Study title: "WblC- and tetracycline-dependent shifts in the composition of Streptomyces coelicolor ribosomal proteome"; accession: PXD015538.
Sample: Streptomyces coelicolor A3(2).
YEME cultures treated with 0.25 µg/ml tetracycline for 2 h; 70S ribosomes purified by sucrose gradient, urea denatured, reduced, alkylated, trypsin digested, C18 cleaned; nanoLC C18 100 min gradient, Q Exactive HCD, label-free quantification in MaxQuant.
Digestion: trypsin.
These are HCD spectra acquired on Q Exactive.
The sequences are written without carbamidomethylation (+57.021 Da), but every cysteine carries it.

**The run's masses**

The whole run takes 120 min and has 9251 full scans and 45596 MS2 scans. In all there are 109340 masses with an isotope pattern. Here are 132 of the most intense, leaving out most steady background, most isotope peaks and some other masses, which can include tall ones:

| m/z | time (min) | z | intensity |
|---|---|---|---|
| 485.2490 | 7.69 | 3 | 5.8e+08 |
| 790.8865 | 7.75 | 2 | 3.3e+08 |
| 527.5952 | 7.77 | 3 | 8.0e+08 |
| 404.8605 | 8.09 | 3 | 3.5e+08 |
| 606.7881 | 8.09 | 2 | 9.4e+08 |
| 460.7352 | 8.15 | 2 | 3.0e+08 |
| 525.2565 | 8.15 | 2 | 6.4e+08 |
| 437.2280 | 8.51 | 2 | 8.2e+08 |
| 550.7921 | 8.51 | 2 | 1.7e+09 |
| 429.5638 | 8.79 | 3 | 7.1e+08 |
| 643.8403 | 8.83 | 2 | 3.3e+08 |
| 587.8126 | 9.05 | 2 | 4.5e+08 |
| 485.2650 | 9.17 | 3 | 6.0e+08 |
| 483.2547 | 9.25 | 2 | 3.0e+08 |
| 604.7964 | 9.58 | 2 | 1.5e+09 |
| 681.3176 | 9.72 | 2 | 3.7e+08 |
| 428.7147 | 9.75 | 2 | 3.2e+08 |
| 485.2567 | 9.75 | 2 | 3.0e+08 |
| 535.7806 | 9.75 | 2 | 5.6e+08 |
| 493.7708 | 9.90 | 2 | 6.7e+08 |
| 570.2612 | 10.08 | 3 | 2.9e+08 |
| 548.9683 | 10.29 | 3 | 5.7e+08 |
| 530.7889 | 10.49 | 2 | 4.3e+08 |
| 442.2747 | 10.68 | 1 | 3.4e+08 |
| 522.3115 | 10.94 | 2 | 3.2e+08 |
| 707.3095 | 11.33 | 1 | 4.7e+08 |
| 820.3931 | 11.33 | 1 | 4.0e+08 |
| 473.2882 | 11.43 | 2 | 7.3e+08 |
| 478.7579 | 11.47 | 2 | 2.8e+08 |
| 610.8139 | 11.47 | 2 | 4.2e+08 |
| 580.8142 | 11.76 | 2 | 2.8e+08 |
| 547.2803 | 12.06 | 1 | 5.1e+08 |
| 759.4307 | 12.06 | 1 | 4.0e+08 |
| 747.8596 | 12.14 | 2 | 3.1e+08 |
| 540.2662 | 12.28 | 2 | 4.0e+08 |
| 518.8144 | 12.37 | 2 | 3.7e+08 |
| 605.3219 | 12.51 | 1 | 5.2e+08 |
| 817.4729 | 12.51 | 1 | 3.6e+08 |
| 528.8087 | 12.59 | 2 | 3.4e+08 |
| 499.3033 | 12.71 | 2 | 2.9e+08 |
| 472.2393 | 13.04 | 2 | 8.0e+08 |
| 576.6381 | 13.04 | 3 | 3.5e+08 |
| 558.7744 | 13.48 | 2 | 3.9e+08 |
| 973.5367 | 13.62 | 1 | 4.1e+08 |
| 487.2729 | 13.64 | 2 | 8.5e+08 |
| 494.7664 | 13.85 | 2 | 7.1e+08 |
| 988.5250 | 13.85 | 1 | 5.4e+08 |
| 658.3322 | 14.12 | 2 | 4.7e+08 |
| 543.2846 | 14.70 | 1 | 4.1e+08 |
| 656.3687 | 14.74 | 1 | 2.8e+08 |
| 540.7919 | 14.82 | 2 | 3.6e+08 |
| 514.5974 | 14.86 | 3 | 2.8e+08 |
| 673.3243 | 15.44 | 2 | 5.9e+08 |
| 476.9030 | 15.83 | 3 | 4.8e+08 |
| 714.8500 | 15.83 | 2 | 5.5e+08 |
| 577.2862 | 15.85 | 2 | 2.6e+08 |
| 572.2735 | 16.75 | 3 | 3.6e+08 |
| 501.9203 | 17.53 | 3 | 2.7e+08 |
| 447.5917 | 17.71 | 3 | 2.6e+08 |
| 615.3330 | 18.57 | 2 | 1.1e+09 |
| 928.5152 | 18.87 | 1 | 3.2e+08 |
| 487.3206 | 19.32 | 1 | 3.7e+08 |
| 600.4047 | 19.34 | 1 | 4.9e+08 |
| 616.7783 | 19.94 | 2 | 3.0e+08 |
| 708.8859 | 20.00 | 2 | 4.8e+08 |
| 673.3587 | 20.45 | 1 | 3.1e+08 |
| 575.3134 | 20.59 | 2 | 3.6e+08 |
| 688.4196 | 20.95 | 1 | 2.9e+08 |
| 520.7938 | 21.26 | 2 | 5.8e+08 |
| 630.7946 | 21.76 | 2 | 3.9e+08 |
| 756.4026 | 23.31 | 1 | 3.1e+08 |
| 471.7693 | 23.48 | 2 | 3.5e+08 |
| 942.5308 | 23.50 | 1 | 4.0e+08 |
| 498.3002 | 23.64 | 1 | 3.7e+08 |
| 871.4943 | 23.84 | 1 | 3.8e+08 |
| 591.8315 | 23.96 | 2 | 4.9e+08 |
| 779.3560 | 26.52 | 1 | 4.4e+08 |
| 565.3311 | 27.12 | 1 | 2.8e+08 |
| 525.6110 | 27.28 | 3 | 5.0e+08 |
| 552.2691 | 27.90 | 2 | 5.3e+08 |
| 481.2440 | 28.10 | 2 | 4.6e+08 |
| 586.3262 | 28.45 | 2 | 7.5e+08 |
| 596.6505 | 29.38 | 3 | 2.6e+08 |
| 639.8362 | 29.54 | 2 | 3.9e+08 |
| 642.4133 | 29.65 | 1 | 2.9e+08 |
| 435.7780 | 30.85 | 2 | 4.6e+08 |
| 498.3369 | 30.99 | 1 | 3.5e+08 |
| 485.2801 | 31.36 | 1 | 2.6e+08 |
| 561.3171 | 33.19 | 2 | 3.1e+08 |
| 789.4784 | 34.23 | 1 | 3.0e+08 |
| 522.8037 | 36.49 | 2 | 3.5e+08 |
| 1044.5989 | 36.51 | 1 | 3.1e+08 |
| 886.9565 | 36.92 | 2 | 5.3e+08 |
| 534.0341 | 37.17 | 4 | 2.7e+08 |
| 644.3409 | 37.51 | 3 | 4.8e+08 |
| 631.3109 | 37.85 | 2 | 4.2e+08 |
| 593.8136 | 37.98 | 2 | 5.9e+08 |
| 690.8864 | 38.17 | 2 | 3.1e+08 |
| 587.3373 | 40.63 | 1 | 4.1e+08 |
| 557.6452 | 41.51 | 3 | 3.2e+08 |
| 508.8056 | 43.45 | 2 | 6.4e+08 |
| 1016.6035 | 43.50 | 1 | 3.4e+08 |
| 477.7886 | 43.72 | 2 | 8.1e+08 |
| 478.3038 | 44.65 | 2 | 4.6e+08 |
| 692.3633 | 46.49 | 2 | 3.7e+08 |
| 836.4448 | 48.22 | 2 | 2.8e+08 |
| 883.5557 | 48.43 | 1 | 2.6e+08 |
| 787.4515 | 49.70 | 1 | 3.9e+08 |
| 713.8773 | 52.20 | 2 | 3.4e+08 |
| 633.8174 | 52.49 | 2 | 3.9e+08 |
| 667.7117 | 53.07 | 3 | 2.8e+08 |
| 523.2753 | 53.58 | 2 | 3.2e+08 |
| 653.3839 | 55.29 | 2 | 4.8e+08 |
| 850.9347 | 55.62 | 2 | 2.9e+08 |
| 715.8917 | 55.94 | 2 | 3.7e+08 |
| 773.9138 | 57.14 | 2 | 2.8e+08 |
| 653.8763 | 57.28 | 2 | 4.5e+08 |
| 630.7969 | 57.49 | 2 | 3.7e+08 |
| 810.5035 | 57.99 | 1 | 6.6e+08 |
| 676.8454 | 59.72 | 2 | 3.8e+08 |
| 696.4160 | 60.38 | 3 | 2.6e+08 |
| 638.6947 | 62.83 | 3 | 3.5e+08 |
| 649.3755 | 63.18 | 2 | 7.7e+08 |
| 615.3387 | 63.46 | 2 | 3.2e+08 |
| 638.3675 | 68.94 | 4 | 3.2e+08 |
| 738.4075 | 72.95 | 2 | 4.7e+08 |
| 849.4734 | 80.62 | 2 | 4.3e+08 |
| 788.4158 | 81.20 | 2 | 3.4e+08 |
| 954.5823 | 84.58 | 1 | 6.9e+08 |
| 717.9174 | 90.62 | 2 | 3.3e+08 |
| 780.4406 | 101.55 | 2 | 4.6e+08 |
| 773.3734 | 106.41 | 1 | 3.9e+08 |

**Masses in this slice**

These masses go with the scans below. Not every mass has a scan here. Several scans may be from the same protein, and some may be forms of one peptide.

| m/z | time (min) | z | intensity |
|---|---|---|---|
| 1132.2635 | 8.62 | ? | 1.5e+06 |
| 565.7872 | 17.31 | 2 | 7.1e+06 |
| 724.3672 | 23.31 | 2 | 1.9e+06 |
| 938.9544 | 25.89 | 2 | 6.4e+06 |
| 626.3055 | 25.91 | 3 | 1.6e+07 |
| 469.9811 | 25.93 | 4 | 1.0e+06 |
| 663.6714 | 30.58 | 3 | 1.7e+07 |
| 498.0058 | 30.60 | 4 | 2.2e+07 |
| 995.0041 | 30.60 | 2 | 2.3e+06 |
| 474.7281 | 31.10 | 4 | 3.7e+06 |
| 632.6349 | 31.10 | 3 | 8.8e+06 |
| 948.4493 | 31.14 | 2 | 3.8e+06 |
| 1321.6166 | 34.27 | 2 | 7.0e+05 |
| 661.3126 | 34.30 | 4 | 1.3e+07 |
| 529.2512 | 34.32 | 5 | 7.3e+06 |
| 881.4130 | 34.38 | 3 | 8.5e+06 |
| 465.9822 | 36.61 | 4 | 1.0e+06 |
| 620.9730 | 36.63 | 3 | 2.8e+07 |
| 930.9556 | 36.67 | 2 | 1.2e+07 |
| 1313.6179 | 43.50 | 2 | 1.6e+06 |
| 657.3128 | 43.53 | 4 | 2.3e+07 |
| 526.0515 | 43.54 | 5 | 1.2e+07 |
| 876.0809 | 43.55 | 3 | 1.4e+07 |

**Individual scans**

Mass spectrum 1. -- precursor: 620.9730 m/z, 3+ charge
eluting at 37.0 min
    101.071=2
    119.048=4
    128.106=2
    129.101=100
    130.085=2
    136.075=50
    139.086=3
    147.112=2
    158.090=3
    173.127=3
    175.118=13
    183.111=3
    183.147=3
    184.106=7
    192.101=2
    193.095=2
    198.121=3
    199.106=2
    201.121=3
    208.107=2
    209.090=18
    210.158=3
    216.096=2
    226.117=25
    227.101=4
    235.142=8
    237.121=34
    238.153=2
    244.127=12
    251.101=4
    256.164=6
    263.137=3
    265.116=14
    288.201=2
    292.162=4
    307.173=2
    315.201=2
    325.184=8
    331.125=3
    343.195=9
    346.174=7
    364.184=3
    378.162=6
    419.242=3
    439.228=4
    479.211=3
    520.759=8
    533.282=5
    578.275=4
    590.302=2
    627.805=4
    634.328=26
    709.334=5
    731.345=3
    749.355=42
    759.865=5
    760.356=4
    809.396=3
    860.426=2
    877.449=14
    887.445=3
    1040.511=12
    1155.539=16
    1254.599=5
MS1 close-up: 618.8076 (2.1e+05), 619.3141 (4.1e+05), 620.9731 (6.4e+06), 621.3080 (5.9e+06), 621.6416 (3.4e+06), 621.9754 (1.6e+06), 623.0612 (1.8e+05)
Peaks accounted for:
- 175.12: y1
- 288.20: y2
- 419.24: y3
- 533.28: y4
- 634.33: y5
- 749.36: y6
- 877.45: y7
- 439.23: y7^2+
- 1040.51: y8
- 520.76: y8^2+
- 1155.54: y9
- 578.28: y9^2+
- 1254.60: y10
- 627.81: y10^2+
- 709.33: y11^2+
- 759.87: y12^2+
- 809.40: y13^2+
- 244.13: b2
- 343.20: b3
- 158.09: y1-NH3
- 731.35: y6-H2O
- 860.43: y7-NH3
- 226.12: b2-H2O
- 227.10: b2-NH3
- 325.18: b3-H2O
- 315.20: a3
- 173.13: int VT-CO
- 183.11: int VT-H2O
- 201.12: int VT
- 216.10: int TN
- 235.14: int YV-CO
- 237.12: int TY-CO
- 263.14: int YV
- 265.12: int TY
- 292.16: int YK
- 331.13: int DTN
- 346.17: int VTY-H2O
- 364.18: int VTY
- 378.16: int YVD
- 479.21: int TYVD
- 136.08: immonium Y
Proposed peptides:
1. DKVTYVDYKDTNMLR [0.99]
Source protein: Small ribosomal subunit protein bS18A (rpsR1, P66470)

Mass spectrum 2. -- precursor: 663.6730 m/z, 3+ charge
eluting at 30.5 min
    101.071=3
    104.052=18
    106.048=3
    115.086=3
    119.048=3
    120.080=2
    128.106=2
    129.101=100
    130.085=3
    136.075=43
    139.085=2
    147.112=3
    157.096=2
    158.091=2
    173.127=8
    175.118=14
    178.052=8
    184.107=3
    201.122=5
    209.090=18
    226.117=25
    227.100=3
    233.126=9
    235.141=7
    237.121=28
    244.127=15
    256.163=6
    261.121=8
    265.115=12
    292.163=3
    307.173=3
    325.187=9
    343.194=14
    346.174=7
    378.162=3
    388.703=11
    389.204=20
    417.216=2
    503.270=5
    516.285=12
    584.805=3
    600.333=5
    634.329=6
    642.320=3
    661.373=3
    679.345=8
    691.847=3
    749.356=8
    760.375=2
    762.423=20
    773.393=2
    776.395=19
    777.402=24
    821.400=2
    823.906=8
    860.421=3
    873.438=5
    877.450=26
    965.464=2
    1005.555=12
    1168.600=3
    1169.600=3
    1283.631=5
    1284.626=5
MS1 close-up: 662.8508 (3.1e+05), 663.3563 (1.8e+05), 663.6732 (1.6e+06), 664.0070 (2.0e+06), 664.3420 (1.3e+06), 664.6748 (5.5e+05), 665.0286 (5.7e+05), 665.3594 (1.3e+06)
Against scan 1, the neutral mass is about 128.10 Da heavier. The peaks in common include that scan's b2 and b3. Shifted by that mass, divided by the ion's charge: that scan's y4 to 661.37 (y5 here), y5 to 762.42 (y6 here), y6 to 877.45 (y7 here), y7 to 1005.56 (y8 here), y7^2+ to 503.27 (y8^2+ here).
Peaks accounted for:
- 147.11: y1
- 661.37: y5
- 762.42: y6
- 877.45: y7
- 1005.56: y8
- 503.27: y8^2+
- 1168.60: y9
- 584.81: y9^2+
- 1283.63: y10
- 642.32: y10^2+
- 691.85: y11^2+
- 773.39: y12^2+
- 823.91: y13^2+
- 873.44: y14^2+
- 244.13: b2
- 343.19: b3
- 821.40: b7
- 129.10: y1-H2O
- 130.09: y1-NH3
- 860.42: y7-NH3
- 226.12: b2-H2O
- 227.10: b2-NH3
- 325.19: b3-H2O
- 378.16: int YVD
- 104.05: immonium M
- 136.08: immonium Y
- 1169.60: y9 iso1
- 1284.63: y10 iso1
Proposed peptides:
1. DKVTYVDYKDTNMLRK [0.99]
Source protein: Small ribosomal subunit protein bS18A (rpsR1, P66470)

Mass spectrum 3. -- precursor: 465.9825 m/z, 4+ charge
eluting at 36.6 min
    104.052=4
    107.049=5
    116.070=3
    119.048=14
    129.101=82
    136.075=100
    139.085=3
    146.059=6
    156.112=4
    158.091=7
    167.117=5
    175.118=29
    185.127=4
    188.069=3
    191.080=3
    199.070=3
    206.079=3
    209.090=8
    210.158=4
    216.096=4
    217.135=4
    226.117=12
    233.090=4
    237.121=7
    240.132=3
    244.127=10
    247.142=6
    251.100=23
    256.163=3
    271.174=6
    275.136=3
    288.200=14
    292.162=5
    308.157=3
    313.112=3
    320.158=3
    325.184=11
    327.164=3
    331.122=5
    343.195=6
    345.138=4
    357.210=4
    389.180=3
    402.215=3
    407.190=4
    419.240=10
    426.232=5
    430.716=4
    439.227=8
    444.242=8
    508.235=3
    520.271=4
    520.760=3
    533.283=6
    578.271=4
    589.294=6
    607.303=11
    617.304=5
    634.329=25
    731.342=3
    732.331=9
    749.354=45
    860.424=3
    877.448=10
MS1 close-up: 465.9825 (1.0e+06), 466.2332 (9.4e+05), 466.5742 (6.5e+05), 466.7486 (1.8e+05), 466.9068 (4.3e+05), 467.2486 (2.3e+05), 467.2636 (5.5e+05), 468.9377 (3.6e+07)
Same neutral mass as scan 1, in a different charge state and at about the same time. Shared peaks include scan 1's y3, y4, y5, y6, y7, y7^2+, y8^2+ and y9^2+.
Peaks accounted for:
- 175.12: y1
- 288.20: y2
- 419.24: y3
- 533.28: y4
- 634.33: y5
- 749.35: y6
- 877.45: y7
- 439.23: y7^2+
- 520.76: y8^2+
- 578.27: y9^2+
- 244.13: b2
- 343.20: b3
- 444.24: b4
- 607.30: b5
- 158.09: y1-NH3
- 271.17: y2-NH3
- 402.22: y3-NH3
- 617.30: y5-NH3
- 731.34: y6-H2O
- 732.33: y6-NH3
- 860.42: y7-NH3
- 430.72: y7-NH3^2+
- 226.12: b2-H2O
- 325.18: b3-H2O
- 426.23: b4-H2O
- 589.29: b5-H2O
- 216.10: int TN
- 292.16: int YK
- 313.11: int DTN-H2O
- 331.12: int DTN
- 407.19: int DYK
- 508.24: int YKDT
- 104.05: immonium M
- 136.08: immonium Y
Proposed peptides:
1. DKVTYVDYKDTNMLR [0.98]
Source protein: Small ribosomal subunit protein bS18A (rpsR1, P66470)

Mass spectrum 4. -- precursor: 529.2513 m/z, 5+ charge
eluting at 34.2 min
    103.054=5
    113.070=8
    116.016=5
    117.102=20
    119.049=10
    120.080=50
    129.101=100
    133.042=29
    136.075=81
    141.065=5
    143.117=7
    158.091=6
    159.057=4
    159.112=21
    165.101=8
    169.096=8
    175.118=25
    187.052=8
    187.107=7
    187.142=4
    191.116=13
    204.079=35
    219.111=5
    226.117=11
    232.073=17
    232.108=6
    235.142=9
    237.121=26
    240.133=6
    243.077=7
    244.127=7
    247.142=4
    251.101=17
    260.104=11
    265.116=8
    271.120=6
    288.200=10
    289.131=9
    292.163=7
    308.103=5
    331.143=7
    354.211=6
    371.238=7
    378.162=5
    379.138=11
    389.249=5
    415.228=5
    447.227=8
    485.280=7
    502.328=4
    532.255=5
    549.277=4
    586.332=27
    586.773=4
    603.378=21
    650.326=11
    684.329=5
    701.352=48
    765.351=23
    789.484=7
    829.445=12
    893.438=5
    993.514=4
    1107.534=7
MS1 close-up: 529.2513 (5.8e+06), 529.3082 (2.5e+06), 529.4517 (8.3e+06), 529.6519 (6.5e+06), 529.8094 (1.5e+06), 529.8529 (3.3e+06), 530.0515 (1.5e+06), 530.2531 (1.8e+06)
Peaks accounted for:
- 175.12: y1
- 288.20: y2
- 549.28: y4
- 650.33: y5
- 765.35: y6
- 893.44: y7
- 447.23: y7^2+
- 260.10: b2
- 331.14: b3
- 158.09: y1-NH3
- 371.24: y3-CH4SO
- 485.28: y4-CH4SO
- 532.26: y4-NH3
- 701.35: y6-CH4SO
- 829.45: y7-CH4SO
- 415.23: y7-CH4SO^2+
- 1107.53: y9-CH4SO
- 232.11: a2
- 378.16: int YVD
- 379.14: int CAF
- 120.08: immonium F
- 133.04: immonium C(cam)
- 136.08: immonium Y
Proposed peptides:
1. VCAFCKDKVTYVDYKDTNM(+15.99)LR [0.90]
Source protein: Small ribosomal subunit protein bS18A (rpsR1, P66470)

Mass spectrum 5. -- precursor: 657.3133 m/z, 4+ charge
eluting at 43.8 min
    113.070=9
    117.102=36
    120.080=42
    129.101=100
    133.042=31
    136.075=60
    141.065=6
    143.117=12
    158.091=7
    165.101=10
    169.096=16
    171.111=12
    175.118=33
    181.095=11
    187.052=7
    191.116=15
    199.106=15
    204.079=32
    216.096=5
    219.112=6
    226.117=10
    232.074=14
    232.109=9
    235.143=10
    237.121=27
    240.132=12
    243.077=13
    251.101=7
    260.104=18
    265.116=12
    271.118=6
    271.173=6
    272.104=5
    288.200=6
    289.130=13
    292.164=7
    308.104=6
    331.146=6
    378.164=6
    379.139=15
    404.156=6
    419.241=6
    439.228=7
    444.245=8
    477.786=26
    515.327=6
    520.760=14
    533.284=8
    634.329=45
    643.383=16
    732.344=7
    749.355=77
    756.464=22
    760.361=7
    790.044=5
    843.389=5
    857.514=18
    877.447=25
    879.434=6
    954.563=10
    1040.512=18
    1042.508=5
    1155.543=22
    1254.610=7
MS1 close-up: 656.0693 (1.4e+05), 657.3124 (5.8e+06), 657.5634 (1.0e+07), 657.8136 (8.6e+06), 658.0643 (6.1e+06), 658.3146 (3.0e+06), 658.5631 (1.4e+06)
Relative to scan 4, this peptide measures about 16.00 Da lighter. Shared peaks include scan 4's b2, y1 and y2. Shifted by that mass, divided by the ion's charge: that scan's y4 to 533.28, y5 to 634.33, y6 to 749.36, y7 to 877.45, y7^2+ to 439.23.
Peaks accounted for:
- 175.12: y1
- 288.20: y2
- 419.24: y3
- 533.28: y4
- 634.33: y5
- 749.36: y6
- 877.45: y7
- 439.23: y7^2+
- 1040.51: y8
- 520.76: y8^2+
- 1155.54: y9
- 1254.61: y10
- 260.10: b2
- 158.09: y1-NH3
- 271.17: y2-NH3
- 232.11: a2
- 191.12: int AF-CO
- 204.08: int CA-CO
- 216.10: int TN
- 219.11: int AF
- 232.07: int CA
- 237.12: int TY-CO
- 265.12: int TY
- 289.13: int CK
- 292.16: int YK
- 308.10: int FC
- 378.16: int YVD
- 379.14: int CAF
- 404.16: int CKD
- 444.25: int DKVT
- 120.08: immonium F
- 133.04: immonium C(cam)
- 136.08: immonium Y
Proposed peptides:
1. VCAFCKDKVTYVDYKDTNMLR [0.99]
Source protein: Small ribosomal subunit protein bS18A (rpsR1, P66470)

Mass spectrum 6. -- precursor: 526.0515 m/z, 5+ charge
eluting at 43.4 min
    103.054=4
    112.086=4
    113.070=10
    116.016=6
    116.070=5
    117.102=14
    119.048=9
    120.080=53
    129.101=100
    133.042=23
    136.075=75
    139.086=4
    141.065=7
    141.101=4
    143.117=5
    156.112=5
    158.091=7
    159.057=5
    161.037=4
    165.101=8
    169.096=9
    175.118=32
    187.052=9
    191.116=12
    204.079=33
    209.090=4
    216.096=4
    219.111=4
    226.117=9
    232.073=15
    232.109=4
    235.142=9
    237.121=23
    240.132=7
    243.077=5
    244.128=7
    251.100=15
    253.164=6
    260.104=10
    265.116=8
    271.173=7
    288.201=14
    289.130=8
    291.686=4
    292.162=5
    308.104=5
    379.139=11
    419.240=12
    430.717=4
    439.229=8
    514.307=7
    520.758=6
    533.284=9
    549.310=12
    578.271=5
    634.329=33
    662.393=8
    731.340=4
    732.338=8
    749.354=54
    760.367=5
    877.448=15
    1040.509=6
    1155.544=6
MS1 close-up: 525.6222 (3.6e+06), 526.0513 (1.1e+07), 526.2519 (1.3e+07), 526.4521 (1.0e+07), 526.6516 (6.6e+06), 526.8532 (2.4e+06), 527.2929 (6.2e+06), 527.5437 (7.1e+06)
Same neutral mass as scan 5, at another charge and at about the same time. Recurring here: scan 5's y4, y5, y6, y7, y7^2+, y8, y8^2+ and y9.
Peaks accounted for:
- 175.12: y1
- 288.20: y2
- 419.24: y3
- 533.28: y4
- 634.33: y5
- 749.35: y6
- 877.45: y7
- 439.23: y7^2+
- 1040.51: y8
- 520.76: y8^2+
- 1155.54: y9
- 578.27: y9^2+
- 260.10: b2
- 158.09: y1-NH3
- 271.17: y2-NH3
- 731.34: y6-H2O
- 430.72: y7-NH3^2+
- 232.11: a2
- 191.12: int AF-CO
- 204.08: int CA-CO
- 216.10: int TN
- 219.11: int AF
- 232.07: int CA
- 237.12: int TY-CO
- 244.13: int KD
- 265.12: int TY
- 289.13: int CK
- 292.16: int YK
- 308.10: int FC
- 379.14: int CAF
- 112.09: immonium R-NH3
- 120.08: immonium F
- 133.04: immonium C(cam)
- 136.08: immonium Y
Proposed peptides:
1. VCAFCKDKVTYVDYKDTNMLR [0.99]
Source protein: Small ribosomal subunit protein bS18A (rpsR1, P66470)

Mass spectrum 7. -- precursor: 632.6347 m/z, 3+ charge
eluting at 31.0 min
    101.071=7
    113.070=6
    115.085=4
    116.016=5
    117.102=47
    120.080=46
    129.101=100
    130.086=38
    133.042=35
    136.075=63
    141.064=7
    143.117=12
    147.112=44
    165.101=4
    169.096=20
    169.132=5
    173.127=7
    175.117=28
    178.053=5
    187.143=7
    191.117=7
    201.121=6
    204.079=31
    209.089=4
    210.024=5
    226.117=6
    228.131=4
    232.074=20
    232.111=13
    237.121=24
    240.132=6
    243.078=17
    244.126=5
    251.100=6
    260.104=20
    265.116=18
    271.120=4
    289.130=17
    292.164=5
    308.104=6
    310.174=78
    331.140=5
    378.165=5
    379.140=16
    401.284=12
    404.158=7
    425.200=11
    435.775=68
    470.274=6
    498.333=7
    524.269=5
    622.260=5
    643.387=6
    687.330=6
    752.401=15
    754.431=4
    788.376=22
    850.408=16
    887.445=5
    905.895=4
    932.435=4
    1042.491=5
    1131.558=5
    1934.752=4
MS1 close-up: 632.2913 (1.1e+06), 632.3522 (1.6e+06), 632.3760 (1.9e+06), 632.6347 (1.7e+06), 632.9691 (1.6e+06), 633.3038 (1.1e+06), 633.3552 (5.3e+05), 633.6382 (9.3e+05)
Compared with scan 6, the neutral mass is about 730.34 Da lighter. Recurring here: that scan's b2. Moved by the same mass: scan 6's y7 to 147.11 (y1 here), y8 to 310.17 (y2 here), y9 to 425.20 (y3 here).
Peaks accounted for:
- 147.11: y1
- 310.17: y2
- 425.20: y3
- 524.27: y4
- 687.33: y5
- 788.38: y6
- 887.45: y7
- 260.10: b2
- 331.14: b3
- 129.10: y1-H2O
- 130.09: y1-NH3
- 292.16: y2-H2O
- 232.11: a2
- 378.17: int YVD
- 379.14: int CAF
- 404.16: int CKD
- 120.08: immonium F
- 133.04: immonium C(cam)
- 136.08: immonium Y
Proposed peptides:
1. VCAFCKDKVTYVDYK [0.99]
Source protein: Small ribosomal subunit protein bS18A (rpsR1, P66470)

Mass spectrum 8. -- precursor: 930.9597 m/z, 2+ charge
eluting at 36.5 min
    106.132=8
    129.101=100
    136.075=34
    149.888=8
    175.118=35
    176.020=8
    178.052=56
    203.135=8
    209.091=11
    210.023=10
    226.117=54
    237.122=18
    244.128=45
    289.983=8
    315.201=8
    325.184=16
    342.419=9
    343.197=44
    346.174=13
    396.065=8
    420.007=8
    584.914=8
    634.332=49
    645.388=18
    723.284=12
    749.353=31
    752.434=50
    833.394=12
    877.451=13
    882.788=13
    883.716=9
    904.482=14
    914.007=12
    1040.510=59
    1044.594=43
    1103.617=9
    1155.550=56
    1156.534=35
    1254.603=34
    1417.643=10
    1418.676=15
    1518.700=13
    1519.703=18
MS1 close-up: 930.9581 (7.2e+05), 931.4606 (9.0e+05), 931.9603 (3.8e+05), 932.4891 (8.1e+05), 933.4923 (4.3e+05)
The same neutral mass as scan 3, at another charge and at about the same time. Recurring here: scan 3's b2, b3, y1, y5, y6 and y7.
Peaks accounted for:
- 175.12: y1
- 634.33: y5
- 749.35: y6
- 877.45: y7
- 1040.51: y8
- 1155.55: y9
- 1254.60: y10
- 1417.64: y11
- 1518.70: y12
- 244.13: b2
- 343.20: b3
- 226.12: b2-H2O
- 325.18: b3-H2O
- 315.20: a3
- 136.08: immonium Y
- 1519.70: y12 iso1
Proposed peptides:
1. DKVTYVDYKDTNMLR [0.99]
Source protein: Small ribosomal subunit protein bS18A (rpsR1, P66470)

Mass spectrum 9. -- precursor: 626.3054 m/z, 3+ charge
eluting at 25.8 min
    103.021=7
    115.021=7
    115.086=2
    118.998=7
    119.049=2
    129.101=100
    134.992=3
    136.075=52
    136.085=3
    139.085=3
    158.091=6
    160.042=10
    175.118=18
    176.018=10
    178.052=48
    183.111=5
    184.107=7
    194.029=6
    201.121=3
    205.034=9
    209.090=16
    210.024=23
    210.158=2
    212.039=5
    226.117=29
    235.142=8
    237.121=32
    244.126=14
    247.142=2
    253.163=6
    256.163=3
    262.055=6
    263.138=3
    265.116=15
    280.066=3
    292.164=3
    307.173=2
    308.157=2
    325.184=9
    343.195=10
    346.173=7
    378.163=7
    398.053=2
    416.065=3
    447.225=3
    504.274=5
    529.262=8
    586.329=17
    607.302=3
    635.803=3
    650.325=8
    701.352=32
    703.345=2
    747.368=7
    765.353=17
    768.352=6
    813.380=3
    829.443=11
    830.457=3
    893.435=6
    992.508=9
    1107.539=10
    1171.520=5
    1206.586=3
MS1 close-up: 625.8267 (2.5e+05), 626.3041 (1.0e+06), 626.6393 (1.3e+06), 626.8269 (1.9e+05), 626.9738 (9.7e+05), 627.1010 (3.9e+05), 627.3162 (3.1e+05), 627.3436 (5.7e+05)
Compared with scan 8, the neutral mass is about 15.99 Da heavier. Shared peaks include scan 8's b2, b3 and y1. Moved by the same mass: scan 8's y5 to 650.33, y6 to 765.35, y7 to 893.44, y9 to 1171.52.
Peaks accounted for:
- 175.12: y1
- 650.33: y5
- 765.35: y6
- 893.44: y7
- 447.23: y7^2+
- 1171.52: y9
- 635.80: y10^2+
- 244.13: b2
- 343.20: b3
- 607.30: b5
- 158.09: y1-NH3
- 586.33: y5-CH4SO
- 701.35: y6-CH4SO
- 829.44: y7-CH4SO
- 992.51: y8-CH4SO
- 1107.54: y9-CH4SO
- 226.12: b2-H2O
- 325.18: b3-H2O
- 378.16: int YVD
- 136.08: immonium Y
Proposed peptides:
1. DKVTYVDYKDTNM(+15.99)LR [0.99]
Source protein: Small ribosomal subunit protein bS18A (rpsR1, P66470)

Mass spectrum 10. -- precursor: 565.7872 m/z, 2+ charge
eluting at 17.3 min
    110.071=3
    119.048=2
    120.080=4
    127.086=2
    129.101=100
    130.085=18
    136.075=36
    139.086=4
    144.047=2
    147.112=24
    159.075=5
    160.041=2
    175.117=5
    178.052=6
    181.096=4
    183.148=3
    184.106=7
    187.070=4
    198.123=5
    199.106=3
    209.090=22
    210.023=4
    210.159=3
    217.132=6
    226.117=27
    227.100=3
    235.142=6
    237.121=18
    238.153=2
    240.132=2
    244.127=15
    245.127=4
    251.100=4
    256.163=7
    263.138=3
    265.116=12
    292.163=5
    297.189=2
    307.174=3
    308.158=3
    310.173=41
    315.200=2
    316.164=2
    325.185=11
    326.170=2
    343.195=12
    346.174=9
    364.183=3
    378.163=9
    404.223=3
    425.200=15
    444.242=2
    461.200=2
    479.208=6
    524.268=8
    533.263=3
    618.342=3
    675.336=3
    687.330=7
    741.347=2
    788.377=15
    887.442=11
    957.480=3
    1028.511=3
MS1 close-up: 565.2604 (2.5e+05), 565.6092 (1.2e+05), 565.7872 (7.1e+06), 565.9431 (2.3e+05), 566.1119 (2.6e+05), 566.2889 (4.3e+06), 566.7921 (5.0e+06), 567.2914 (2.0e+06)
Relative to scan 1, the neutral mass is about 730.34 Da lighter. Shared peaks include scan 1's b2 and b3. Shifted by that mass: scan 1's y7 to 147.11 (y1 here), y8 to 310.17 (y2 here), y9 to 425.20 (y3 here), y10 to 524.27 (y4 here).
Peaks accounted for:
- 147.11: y1
- 310.17: y2
- 425.20: y3
- 524.27: y4
- 687.33: y5
- 788.38: y6
- 887.44: y7
- 244.13: b2
- 343.20: b3
- 444.24: b4
- 129.10: y1-H2O
- 130.09: y1-NH3
- 292.16: y2-H2O
- 226.12: b2-H2O
- 227.10: b2-NH3
- 325.19: b3-H2O
- 326.17: b3-NH3
- 315.20: a3
- 235.14: int YV-CO
- 237.12: int TY-CO
- 263.14: int YV
- 265.12: int TY
- 346.17: int VTY-H2O
- 364.18: int VTY
- 378.16: int YVD
- 479.21: int TYVD
- 136.08: immonium Y
Proposed peptides:
1. DKVTYVDYK [0.99]
Source protein: Small ribosomal subunit protein bS18A (rpsR1, P66470)

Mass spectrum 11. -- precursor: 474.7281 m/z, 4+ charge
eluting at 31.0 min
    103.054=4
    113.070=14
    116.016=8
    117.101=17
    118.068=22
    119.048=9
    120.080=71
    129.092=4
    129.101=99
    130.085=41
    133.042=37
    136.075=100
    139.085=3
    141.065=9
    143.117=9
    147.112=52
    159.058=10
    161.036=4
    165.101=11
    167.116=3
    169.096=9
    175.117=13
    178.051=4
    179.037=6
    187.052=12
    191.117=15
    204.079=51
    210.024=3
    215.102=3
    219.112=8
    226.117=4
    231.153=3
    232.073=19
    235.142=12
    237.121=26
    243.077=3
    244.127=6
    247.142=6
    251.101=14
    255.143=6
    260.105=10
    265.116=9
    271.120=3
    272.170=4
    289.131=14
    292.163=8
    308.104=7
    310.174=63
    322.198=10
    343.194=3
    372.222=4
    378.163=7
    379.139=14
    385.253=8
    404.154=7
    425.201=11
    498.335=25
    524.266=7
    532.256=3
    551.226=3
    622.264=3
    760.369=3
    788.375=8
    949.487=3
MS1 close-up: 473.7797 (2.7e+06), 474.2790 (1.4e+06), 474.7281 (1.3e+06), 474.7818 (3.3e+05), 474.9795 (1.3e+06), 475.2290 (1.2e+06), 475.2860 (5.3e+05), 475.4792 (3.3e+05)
The same neutral mass as scan 7, at another charge and at about the same time. The peaks in common include scan 7's b2, y1, y2, y3, y4 and y6.
Peaks accounted for:
- 147.11: y1
- 310.17: y2
- 425.20: y3
- 524.27: y4
- 788.38: y6
- 260.11: b2
- 129.10: y1-H2O
- 130.09: y1-NH3
- 292.16: y2-H2O
- 343.19: int DKV
- 372.22: int KDK
- 378.16: int YVD
- 379.14: int CAF
- 404.15: int CKD
- 551.23: int FCKD
- 120.08: immonium F
- 133.04: immonium C(cam)
- 136.08: immonium Y
Proposed peptides:
1. VCAFCKDKVTYVDYK [0.90]
Source protein: Small ribosomal subunit protein bS18A (rpsR1, P66470)

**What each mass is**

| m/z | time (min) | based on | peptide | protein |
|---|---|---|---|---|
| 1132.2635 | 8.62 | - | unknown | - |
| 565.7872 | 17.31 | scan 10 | DKVTYVDYK | rpsR1 |
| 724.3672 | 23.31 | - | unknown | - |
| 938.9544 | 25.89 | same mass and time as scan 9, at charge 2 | DKVTYVDYKDTNM(+15.99)LR | rpsR1 |
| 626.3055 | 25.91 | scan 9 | DKVTYVDYKDTNM(+15.99)LR | rpsR1 |
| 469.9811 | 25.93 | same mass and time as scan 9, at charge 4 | DKVTYVDYKDTNM(+15.99)LR | rpsR1 |
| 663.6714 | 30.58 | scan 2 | DKVTYVDYKDTNMLRK | rpsR1 |
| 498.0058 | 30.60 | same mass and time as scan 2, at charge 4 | DKVTYVDYKDTNMLRK | rpsR1 |
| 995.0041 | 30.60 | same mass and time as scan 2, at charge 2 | DKVTYVDYKDTNMLRK | rpsR1 |
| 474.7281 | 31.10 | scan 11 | VCAFCKDKVTYVDYK | rpsR1 |
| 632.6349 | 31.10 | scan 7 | VCAFCKDKVTYVDYK | rpsR1 |
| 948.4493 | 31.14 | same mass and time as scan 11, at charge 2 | VCAFCKDKVTYVDYK | rpsR1 |
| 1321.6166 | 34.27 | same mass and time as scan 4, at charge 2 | VCAFCKDKVTYVDYKDTNM(+15.99)LR | rpsR1 |
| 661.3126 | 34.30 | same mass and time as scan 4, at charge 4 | VCAFCKDKVTYVDYKDTNM(+15.99)LR | rpsR1 |
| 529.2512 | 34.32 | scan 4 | VCAFCKDKVTYVDYKDTNM(+15.99)LR | rpsR1 |
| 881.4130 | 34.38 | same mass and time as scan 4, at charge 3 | VCAFCKDKVTYVDYKDTNM(+15.99)LR | rpsR1 |
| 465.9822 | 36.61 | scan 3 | DKVTYVDYKDTNMLR | rpsR1 |
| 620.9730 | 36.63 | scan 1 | DKVTYVDYKDTNMLR | rpsR1 |
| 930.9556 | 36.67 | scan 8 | DKVTYVDYKDTNMLR | rpsR1 |
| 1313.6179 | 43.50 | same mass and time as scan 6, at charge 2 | VCAFCKDKVTYVDYKDTNMLR | rpsR1 |
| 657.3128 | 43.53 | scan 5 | VCAFCKDKVTYVDYKDTNMLR | rpsR1 |
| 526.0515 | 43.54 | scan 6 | VCAFCKDKVTYVDYKDTNMLR | rpsR1 |
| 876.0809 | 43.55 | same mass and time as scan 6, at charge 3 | VCAFCKDKVTYVDYKDTNMLR | rpsR1 |

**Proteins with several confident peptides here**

- Scans 1, 2, 3, 4, 5, 6, 7, 8, 9, 10 and 11: 5 peptides of Small ribosomal subunit protein bS18A (rpsR1, P66470). These scans cover residues 13-34 of its 78 residues.